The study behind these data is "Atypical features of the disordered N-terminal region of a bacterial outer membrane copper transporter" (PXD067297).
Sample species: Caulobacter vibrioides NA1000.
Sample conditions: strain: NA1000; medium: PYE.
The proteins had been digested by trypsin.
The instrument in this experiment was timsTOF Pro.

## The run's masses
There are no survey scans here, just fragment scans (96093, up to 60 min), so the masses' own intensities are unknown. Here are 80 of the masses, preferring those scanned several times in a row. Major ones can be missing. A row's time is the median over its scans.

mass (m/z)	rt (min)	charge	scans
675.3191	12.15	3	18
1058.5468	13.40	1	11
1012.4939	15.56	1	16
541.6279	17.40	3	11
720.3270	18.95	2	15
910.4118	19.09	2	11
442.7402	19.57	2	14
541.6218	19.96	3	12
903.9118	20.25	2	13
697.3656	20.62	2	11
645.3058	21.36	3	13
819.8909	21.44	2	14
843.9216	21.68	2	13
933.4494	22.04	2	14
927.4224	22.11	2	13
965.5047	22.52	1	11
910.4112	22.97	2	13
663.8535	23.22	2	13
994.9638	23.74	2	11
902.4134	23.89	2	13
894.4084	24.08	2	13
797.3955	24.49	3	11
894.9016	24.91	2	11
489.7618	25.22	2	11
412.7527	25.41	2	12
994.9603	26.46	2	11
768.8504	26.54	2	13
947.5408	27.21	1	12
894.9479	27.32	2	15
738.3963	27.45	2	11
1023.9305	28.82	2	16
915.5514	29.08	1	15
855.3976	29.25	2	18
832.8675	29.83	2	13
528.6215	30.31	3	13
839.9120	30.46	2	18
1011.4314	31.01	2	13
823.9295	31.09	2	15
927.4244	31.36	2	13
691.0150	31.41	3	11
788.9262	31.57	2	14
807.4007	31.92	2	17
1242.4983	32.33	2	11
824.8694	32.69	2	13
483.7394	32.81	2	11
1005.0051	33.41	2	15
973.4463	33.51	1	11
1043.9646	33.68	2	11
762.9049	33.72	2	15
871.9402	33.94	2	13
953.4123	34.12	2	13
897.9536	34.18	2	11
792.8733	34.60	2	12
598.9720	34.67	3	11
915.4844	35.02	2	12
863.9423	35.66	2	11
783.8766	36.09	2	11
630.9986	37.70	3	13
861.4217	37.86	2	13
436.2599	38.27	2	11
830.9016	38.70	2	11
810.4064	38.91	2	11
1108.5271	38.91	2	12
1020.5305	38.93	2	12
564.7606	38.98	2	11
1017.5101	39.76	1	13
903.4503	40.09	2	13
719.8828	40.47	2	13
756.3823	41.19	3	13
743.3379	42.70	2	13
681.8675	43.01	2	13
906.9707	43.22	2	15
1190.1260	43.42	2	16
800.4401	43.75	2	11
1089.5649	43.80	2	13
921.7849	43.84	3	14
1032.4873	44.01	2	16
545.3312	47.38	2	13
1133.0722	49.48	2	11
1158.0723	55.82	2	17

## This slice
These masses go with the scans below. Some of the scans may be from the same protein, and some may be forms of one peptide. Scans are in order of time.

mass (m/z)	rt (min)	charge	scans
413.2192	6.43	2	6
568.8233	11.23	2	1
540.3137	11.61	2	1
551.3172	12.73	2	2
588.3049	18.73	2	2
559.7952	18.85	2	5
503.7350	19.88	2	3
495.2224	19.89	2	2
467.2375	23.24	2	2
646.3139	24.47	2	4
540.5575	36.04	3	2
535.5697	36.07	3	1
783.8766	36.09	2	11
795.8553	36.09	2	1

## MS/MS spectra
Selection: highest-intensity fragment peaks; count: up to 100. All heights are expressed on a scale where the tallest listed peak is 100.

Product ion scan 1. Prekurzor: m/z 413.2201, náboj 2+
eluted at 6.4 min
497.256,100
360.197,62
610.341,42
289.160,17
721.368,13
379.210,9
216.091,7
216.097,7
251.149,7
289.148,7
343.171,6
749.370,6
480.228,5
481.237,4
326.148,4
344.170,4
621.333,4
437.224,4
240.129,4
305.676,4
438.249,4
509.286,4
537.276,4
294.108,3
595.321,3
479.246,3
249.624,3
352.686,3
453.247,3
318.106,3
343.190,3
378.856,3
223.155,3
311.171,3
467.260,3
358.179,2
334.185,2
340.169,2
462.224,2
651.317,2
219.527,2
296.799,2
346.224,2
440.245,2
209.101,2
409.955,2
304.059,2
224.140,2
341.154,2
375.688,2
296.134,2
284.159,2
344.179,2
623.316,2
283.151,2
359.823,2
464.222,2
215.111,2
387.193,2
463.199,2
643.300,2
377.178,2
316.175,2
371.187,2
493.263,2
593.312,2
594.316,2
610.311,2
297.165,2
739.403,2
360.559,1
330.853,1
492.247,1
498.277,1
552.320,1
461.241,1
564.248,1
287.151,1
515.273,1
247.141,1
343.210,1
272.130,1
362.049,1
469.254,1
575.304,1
Peptide call: SQIHAGGR
Match confidence: 99%
Could also be: nothing close
Annotation:
209.10  int HA
215.11  y2-NH3
216.10  b2
223.16  int IH-CO
251.15  int IH
289.16  y3
305.68  y6(2+)
311.17  b3-H2O
343.17  y4-NH3
360.20  y4
379.21  int QIH
480.23  y5-NH3
497.26  y5
537.28  b5
593.31  y6-NH3
610.34  y6
651.32  b7
721.37  y7-NH3

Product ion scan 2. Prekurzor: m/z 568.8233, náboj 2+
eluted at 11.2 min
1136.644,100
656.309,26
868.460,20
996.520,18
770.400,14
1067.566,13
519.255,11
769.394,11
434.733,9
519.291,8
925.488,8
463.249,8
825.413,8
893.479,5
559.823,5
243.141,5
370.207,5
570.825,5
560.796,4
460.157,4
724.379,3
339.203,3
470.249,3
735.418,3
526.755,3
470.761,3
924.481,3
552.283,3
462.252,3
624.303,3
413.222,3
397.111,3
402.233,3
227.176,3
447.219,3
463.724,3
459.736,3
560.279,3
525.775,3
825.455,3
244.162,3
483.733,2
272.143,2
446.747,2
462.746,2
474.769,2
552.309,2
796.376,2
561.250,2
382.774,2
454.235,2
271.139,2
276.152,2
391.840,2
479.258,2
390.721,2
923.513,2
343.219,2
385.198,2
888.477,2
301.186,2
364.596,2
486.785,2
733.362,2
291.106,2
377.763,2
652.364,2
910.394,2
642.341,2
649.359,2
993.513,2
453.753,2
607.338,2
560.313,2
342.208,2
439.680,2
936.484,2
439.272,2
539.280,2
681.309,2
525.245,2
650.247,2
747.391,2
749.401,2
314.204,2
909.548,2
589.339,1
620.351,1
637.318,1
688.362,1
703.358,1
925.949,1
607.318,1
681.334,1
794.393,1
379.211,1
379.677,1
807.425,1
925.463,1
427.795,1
Peptide call: VLVTH(cam)QTGPK
Match confidence: 40%
Could also be: nothing close
Annotation:
244.16  y2
301.19  y3
402.23  y4
413.22  y7(2+)
454.24  y8-NH3(2+)
462.75  y8(2+)
519.29  y9(2+)
559.82  precursor-H2O(2+)
560.31  precursor-NH3(2+)
589.34  b5-H2O
724.38  y6
735.42  b6
807.43  y7-H2O
825.41  y7
893.48  b8
924.48  y8
1136.64  precursor

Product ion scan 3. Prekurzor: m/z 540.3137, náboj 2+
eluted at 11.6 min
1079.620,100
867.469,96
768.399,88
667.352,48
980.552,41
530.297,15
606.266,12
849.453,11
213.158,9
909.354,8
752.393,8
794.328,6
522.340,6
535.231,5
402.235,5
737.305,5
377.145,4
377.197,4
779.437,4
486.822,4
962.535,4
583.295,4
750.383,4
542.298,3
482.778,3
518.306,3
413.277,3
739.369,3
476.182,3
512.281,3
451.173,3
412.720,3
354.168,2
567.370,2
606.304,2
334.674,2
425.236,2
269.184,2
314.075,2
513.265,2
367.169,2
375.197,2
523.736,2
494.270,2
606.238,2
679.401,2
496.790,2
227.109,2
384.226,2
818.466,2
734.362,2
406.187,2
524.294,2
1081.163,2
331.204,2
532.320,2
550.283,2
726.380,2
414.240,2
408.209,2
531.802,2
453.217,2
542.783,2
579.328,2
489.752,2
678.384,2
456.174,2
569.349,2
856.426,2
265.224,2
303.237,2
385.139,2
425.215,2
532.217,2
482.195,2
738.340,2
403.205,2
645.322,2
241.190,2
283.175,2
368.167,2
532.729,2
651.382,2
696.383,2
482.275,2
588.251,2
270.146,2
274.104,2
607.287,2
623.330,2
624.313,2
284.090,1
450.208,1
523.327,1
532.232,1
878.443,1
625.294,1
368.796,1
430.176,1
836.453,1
Peptide call: VLVTHQTGPK
Match confidence: 99%
Could also be: nothing close
Annotation:
213.16  b2
283.18  y3-H2O
384.23  y4-H2O
402.24  y4
413.28  b4
425.24  y8-H2O(2+)
482.28  y9-NH3(2+)
512.28  y5-H2O
513.27  y5-NH3
530.30  y5
531.80  precursor-NH3(2+)
532.32  b5-H2O
667.35  y6
678.38  b6
750.38  y7-H2O
768.40  y7
779.44  b7
818.47  b8-H2O
836.45  b8
849.45  y8-H2O
867.47  y8
962.54  y9-H2O
980.55  y9
1079.62  precursor
Likely interfering peptide: ATDGMAEAC(cam)R [z=2] - y3 406.19, b5 476.18, y4 535.23, y5 606.27, y6 737.31, y7 794.33, y8 909.35

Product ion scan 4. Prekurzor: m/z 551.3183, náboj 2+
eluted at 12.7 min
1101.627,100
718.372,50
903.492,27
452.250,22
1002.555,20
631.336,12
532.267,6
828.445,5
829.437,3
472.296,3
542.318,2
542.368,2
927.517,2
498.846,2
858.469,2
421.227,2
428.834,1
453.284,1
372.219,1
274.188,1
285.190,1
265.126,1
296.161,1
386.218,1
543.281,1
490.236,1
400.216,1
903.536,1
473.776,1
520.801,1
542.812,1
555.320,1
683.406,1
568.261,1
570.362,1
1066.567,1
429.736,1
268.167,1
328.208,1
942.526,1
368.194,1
Peptide call: VVK(cam)SVEEVR
Match confidence: 90%
Could also be: nothing close
Annotation:
274.19  y2
285.19  int VK(cam)
452.25  y7(2+)
453.28  b4-H2O
532.27  y4
542.32  precursor-H2O(2+)
542.37  a5
542.81  precursor-NH3(2+)
570.36  b5
631.34  y5
718.37  y6
828.45  b7
903.49  y7
927.52  b8
1002.56  y8
1101.63  precursor

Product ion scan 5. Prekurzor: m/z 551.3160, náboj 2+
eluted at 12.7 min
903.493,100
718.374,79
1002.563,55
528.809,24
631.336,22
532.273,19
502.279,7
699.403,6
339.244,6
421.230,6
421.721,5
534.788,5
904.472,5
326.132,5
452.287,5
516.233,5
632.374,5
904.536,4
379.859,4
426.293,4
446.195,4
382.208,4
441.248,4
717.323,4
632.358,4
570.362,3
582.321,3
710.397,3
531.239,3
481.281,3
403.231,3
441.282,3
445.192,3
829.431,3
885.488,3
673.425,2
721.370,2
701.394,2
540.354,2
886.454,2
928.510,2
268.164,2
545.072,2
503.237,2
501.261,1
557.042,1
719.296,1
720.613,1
The same precursor as scan 4 and at about the same time. Recurring here: that scan's b5, y4, y5, y6, y7 and y8.
Peptide call: VVK(cam)SVEEVR
Match confidence: 90%
Could also be: nothing close
Annotation:
403.23  y3
445.19  int SVEE
532.27  y4
570.36  b5
631.34  y5
699.40  b6
718.37  y6
885.49  y7-H2O
903.49  y7
1002.56  y8

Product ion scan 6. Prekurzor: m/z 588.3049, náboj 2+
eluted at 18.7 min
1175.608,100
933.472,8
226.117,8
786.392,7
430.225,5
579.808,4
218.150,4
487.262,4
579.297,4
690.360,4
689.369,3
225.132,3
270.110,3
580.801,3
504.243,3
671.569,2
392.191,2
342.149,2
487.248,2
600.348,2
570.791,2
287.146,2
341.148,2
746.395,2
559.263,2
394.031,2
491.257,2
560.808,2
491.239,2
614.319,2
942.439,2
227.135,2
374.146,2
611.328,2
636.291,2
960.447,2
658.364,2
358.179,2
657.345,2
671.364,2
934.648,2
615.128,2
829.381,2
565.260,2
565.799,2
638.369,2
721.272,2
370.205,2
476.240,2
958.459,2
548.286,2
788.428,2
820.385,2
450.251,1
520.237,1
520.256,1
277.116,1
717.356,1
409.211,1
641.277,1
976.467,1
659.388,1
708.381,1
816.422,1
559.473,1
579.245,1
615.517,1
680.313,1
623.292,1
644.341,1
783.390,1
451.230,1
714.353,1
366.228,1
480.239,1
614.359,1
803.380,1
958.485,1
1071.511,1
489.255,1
Peptide call: GK(cam)FEGLGPDAK
Match confidence: 60%
Could also be: (cam)-GKFEGLGPDAK (5%)
The fragments leave the site open.
Annotation (best match):
218.15  y2
225.13  b2-H2O
226.12  b2-NH3
430.23  y4
487.25  y5
579.30  precursor-H2O(2+)
657.35  y7
671.36  b6-H2O
689.37  b6
746.40  b7
786.39  y8
933.47  y9
958.46  b9
1175.61  precursor

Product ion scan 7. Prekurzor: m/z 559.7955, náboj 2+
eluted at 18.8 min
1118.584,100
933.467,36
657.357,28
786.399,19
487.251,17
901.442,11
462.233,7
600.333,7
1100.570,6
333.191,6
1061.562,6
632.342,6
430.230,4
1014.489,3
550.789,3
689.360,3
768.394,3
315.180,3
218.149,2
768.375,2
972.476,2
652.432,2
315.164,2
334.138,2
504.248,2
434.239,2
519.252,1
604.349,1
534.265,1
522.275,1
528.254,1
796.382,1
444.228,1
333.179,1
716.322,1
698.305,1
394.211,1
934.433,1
Peptide call: GKFEGLGPDAK
Match confidence: 99%
Could also be: nothing close
Annotation:
218.15  y2
315.16  y3-H2O
315.18  b3-H2O
333.18  y3
333.19  b3
334.14  int FEG
430.23  y4
434.24  a4
444.23  b4-H2O
462.23  b4
487.25  y5
519.25  b5
522.28  y10-H2O(2+)
550.79  precursor-H2O(2+)
600.33  y6
604.35  a6
632.34  b6
657.36  y7
689.36  b7
768.39  b8-H2O
786.40  b8
901.44  b9
933.47  y9
972.48  b10
1061.56  y10
1118.58  precursor

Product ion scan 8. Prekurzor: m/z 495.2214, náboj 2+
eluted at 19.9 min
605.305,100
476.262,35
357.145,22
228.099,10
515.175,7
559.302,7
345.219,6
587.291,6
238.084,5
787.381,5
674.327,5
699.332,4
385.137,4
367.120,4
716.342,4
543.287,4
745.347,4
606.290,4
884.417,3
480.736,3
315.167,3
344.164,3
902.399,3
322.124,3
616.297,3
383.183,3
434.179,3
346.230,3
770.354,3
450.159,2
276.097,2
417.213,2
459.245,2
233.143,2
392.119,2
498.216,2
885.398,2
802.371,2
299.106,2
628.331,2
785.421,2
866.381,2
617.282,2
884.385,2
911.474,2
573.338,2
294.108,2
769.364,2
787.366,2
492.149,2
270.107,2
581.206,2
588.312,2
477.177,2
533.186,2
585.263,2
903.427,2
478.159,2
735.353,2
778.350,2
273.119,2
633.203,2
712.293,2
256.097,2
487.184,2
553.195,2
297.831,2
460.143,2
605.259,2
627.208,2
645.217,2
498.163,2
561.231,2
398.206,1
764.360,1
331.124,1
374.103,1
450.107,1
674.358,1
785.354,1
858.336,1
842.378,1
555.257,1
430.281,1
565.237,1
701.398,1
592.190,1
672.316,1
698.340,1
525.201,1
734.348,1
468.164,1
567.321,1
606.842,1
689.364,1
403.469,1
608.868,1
Peptide call: SN(-nh3)AEEMLGR
Match confidence: 60%
Could also be: nothing close
Annotation:
228.10  a3
238.08  b3-H2O
256.10  b3
345.22  y3
367.12  b4-H2O
385.14  b4
459.25  y4-NH3
476.26  y4
587.29  y5-H2O
605.31  y5
627.21  b6-H2O
645.22  b6
716.34  y6-H2O
734.35  y6
787.38  y7-H2O
884.39  y8-H2O
902.40  y8

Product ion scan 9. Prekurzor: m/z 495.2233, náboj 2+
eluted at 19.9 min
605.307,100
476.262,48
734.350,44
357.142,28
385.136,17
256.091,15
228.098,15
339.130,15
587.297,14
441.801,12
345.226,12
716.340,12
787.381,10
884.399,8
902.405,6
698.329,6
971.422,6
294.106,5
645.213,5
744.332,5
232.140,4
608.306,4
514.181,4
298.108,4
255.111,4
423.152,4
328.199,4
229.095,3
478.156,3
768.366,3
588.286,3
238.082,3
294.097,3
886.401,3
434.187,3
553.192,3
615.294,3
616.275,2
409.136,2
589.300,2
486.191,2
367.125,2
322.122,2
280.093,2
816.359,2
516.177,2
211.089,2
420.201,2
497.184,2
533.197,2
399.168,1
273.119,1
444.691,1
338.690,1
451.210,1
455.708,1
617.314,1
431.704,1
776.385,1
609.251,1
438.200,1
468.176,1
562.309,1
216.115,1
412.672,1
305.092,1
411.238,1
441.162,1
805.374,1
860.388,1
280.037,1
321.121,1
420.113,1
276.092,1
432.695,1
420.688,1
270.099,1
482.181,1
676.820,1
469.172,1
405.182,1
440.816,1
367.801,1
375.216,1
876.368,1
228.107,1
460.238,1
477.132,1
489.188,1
Peptide call: SN(-nh3)AEEMLGR
Match confidence: 75%
Could also be: nothing close
Annotation:
228.10  a3
232.14  y2
238.08  b3-H2O
256.09  b3
328.20  y3-NH3
345.23  y3
357.14  a4
367.13  b4-H2O
385.14  b4
476.26  y4
514.18  b5
587.30  y5-H2O
588.29  y5-NH3
605.31  y5
645.21  b6
716.34  y6-H2O
734.35  y6
787.38  y7-H2O
805.37  y7
884.40  y8-H2O
902.41  y8

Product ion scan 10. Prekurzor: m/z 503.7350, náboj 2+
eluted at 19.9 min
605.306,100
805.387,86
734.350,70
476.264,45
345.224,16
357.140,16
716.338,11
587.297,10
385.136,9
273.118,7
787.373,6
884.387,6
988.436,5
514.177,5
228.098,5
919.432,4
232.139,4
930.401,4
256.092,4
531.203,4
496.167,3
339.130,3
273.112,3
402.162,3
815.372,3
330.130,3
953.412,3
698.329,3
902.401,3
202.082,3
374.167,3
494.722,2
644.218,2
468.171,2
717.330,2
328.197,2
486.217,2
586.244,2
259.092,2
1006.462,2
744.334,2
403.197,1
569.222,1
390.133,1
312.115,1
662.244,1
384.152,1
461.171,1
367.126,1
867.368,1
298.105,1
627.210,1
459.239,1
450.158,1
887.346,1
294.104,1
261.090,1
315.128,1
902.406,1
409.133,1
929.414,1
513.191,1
Peptide call: SNAEEMLGR
Match confidence: 99%
Could also be: nothing close
Annotation:
202.08  b2
232.14  y2
256.09  b3-NH3
259.09  int EE
261.09  int EM
273.12  b3
315.13  int NAE
328.20  y3-NH3
330.13  int AEE
345.22  y3
374.17  a4
384.15  b4-H2O
385.14  b4-NH3
390.13  int EEM
402.16  b4
403.20  y7(2+)
459.24  y4-NH3
461.17  int AEEM
476.26  y4
513.19  b5-H2O
514.18  b5-NH3
531.20  b5
587.30  y5-H2O
605.31  y5
662.24  b6
716.34  y6-H2O
734.35  y6
787.37  y7-H2O
805.39  y7
902.40  y8-NH3
919.43  y8
1006.46  precursor

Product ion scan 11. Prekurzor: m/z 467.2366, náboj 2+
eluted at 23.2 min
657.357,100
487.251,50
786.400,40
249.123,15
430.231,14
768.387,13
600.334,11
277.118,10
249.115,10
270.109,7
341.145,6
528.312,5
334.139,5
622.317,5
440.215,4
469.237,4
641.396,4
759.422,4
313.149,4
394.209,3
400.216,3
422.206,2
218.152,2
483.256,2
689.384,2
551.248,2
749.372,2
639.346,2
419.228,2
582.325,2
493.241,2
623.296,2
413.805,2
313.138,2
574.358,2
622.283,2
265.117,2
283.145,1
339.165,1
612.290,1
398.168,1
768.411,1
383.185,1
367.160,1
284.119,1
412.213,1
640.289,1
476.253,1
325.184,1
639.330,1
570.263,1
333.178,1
Compared with scan 7, this peptide measures about 185.12 Da lighter. Recurring here: that scan's y2, y3, y4, y5, y6 and y7. Shifted by that mass: scan 7's b4 to 277.12 (b2 here), b5 to 334.14 (b3 here).
Peptide call: FEGLGPDAK
Match confidence: 99%
Could also be: nothing close
Annotation:
218.15  y2
249.12  a2
270.11  int GPD
277.12  b2
333.18  y3
334.14  b3
341.15  int GPDA
412.21  y4-H2O
430.23  y4
469.24  y5-H2O
487.25  y5
582.33  y6-H2O
600.33  y6
639.35  y7-H2O
657.36  y7
768.39  y8-H2O
786.40  y8

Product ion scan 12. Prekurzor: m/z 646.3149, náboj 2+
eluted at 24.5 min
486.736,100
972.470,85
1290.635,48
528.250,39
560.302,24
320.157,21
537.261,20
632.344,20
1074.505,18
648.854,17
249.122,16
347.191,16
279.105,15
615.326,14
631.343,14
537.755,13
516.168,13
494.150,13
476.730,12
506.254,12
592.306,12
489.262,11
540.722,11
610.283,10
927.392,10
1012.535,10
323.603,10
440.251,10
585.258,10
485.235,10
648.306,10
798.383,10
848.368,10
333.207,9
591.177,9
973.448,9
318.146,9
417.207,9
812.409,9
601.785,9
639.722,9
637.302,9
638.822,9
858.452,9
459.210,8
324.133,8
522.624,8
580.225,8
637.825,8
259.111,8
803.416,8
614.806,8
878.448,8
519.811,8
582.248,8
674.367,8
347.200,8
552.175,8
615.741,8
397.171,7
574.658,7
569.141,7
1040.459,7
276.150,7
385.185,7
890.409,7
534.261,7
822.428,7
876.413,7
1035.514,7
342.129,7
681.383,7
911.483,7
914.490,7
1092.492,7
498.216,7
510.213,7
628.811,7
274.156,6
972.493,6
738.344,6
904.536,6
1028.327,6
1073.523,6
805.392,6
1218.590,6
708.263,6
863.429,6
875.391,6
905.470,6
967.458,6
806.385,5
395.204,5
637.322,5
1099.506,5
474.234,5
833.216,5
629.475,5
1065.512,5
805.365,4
Peptide call: AFTPDEAAAAAEK
Match confidence: 99%
Could also be: nothing close
Annotation:
320.16  b3
342.13  int PDE
347.19  y3
417.21  b4
486.74  y10(2+)
489.26  y5
528.25  y11-H2O(2+)
537.26  y11(2+)
560.30  y6
601.79  y12-H2O(2+)
631.34  y7
637.30  precursor-H2O(2+)
972.47  y10
1073.52  y11

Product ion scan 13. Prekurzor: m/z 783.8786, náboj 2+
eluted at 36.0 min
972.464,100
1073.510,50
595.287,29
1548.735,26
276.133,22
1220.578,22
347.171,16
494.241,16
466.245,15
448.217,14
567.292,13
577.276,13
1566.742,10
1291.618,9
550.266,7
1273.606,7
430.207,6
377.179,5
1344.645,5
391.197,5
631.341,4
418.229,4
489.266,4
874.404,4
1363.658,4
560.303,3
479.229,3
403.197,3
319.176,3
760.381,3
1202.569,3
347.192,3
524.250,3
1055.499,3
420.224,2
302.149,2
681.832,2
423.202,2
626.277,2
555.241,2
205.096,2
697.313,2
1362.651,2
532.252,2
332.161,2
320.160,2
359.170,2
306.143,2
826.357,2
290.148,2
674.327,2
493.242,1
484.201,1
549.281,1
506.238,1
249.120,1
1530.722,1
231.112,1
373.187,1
Compared with scan 12, the neutral mass is about 275.13 Da heavier. The peaks in common include scan 12's y3, y5, y6, y7, y10 and y11. Moved by the same mass: that scan's b3 to 595.29 (b6 here).
Peptide call: GFAAFTPDEAAAAAEK
Match confidence: 99%
Could also be: nothing close
Annotation:
205.10  b2
276.13  b3
290.15  int FAA
302.15  int AFT-H2O
319.18  a4
320.16  int AFT
347.17  b4
347.19  y3
391.20  int AAFT
418.23  y4
466.25  a5
484.20  int PDEAA
489.27  y5
494.24  b5
555.24  int PDEAAA
560.30  y6
567.29  a6
577.28  b6-H2O
595.29  b6
631.34  y7
674.33  b7-H2O
681.83  y14(2+)
760.38  y8
972.46  y10
1055.50  y11-H2O
1073.51  y11
1344.65  y14-H2O
1362.65  y14
1566.74  precursor

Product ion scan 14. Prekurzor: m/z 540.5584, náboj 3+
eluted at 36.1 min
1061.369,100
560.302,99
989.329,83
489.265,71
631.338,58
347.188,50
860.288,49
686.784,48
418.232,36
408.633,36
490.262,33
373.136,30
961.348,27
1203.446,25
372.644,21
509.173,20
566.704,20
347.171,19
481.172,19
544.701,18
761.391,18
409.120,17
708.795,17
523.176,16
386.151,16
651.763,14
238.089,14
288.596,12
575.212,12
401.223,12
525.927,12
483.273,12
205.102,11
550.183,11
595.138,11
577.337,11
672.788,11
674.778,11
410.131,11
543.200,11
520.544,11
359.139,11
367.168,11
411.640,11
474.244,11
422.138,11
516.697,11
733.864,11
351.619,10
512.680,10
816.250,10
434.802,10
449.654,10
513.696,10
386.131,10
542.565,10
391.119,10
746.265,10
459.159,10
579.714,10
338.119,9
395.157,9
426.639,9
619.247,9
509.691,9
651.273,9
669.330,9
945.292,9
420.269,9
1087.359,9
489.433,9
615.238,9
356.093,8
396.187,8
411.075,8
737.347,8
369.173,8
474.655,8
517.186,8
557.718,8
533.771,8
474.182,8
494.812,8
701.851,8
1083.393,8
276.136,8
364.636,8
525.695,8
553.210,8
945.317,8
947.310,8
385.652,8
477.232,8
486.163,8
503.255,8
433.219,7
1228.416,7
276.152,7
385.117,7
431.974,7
Relative to scan 13, this peptide measures about 52.91 Da heavier. Recurring here: scan 13's b3, b4, y3, y4, y5, y6 and y7.
Peptide call: GFAAFTPDEAAAAAEK with an iron(III) ion in place of three protons (+52.911 Da); the site is not settled
Match confidence: 90%
Could also be: nothing close
Annotation:
276.14  b3
276.15  y2
347.17  b4
347.19  y3
418.23  y4
489.27  y5
560.30  y6
631.34  y7
860.29  b8
989.33  b9

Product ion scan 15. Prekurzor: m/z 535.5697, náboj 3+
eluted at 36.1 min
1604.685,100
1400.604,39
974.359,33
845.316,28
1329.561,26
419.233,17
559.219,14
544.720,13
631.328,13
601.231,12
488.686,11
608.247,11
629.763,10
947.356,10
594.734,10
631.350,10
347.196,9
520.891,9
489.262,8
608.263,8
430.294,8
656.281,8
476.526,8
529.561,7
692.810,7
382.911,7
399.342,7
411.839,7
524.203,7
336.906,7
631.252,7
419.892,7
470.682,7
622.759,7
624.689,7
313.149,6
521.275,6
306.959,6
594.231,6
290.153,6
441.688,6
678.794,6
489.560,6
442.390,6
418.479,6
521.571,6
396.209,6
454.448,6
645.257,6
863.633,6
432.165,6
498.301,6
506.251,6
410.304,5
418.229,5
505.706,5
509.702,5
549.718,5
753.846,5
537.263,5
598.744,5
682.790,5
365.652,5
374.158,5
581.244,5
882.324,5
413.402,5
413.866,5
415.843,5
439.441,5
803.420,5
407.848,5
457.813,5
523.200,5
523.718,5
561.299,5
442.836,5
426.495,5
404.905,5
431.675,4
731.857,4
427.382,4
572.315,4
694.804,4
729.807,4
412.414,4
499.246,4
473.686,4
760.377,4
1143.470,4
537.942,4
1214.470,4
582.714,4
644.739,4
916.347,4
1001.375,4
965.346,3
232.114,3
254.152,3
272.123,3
Compared with scan 13, this peptide measures about 37.94 Da heavier. Recurring here: that scan's y3, y4, y5, y7 and y8. Shifted by that mass: that scan's y14 to 1400.60.
Peptide call: GFAAFTPDEAAAAAEK plus a calcium ion in place of two protons (+37.947 Da), site not determined
Match confidence: 90%
Could also be: nothing close
Annotation:
272.12  int EAA
347.20  y3
418.23  y4
489.26  y5
505.71  y10(2+)
529.56  precursor-H2O(3+)
629.76  y12(2+)
631.35  y7
656.28  y13-H2O(2+)
760.38  y8
845.32  b8
974.36  b9
1329.56  b14
1400.60  y14
1604.69  precursor

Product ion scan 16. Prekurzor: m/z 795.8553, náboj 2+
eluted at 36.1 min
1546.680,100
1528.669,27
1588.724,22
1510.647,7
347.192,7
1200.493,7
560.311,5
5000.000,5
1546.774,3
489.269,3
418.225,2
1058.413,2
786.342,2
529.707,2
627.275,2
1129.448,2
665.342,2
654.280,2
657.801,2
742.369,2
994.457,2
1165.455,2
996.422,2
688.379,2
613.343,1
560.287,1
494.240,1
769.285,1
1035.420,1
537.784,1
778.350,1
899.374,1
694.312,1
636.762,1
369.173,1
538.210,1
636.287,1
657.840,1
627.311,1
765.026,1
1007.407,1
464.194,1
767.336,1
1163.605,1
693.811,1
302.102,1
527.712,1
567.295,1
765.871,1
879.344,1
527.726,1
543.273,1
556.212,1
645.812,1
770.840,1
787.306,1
Peptide call: GFAAFTPDEAAAAAEK plus an aluminium ion in place of three protons (+23.958 Da), site not determined
Match confidence: 40%
Could also be: nothing close
Annotation:
347.19  y3
418.23  y4
489.27  y5
494.24  b5
543.27  y6-NH3
560.31  y6
693.81  y14(2+)
694.31  y14(2+) 13C
742.37  y8-H2O
767.34  y15(2+)
899.37  y9
996.42  y10

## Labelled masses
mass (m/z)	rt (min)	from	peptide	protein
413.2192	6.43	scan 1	SQIHAGGR	sucC
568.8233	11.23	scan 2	VLVTH(cam)QTGPK (only a guess)	sucC, if the peptide is right
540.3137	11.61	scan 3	VLVTHQTGPK	sucC
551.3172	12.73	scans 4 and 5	VVK(cam)SVEEVR	sucC
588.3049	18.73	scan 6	GK(cam)FEGLGPDAK (uncertain)	sucC, if the peptide is right
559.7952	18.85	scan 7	GKFEGLGPDAK	sucC
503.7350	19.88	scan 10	SNAEEMLGR	sucC
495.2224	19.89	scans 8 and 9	SN(-nh3)AEEMLGR (uncertain)	sucC, if the peptide is right
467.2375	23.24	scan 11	FEGLGPDAK	sucC
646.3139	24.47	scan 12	AFTPDEAAAAAEK	sucC
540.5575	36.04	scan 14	GFAAFTPDEAAAAAEK with an iron(III) ion in place of three protons (+52.911 Da); the site is not settled	sucC
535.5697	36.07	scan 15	GFAAFTPDEAAAAAEK and a calcium ion in place of two protons (+37.947 Da), position not fixed by the fragments	sucC
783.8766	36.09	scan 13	GFAAFTPDEAAAAAEK	sucC
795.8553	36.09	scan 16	GFAAFTPDEAAAAAEK and an aluminium ion in place of three protons (+23.958 Da), position not fixed by the fragments (only a guess)	sucC, if the peptide is right

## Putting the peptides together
- Scans 1, 3, 4, 5, 7, 10, 11, 12, 13, 14 and 15: 8 peptides of Succinate--CoA ligase [ADP-forming] subunit beta (sucC, B8GYZ1). These scans cover residues 22-37, 47-54, 57-67 and 72-99 of its 399 residues. Scans 2, 6, 8, 9 and 16 may belong here too.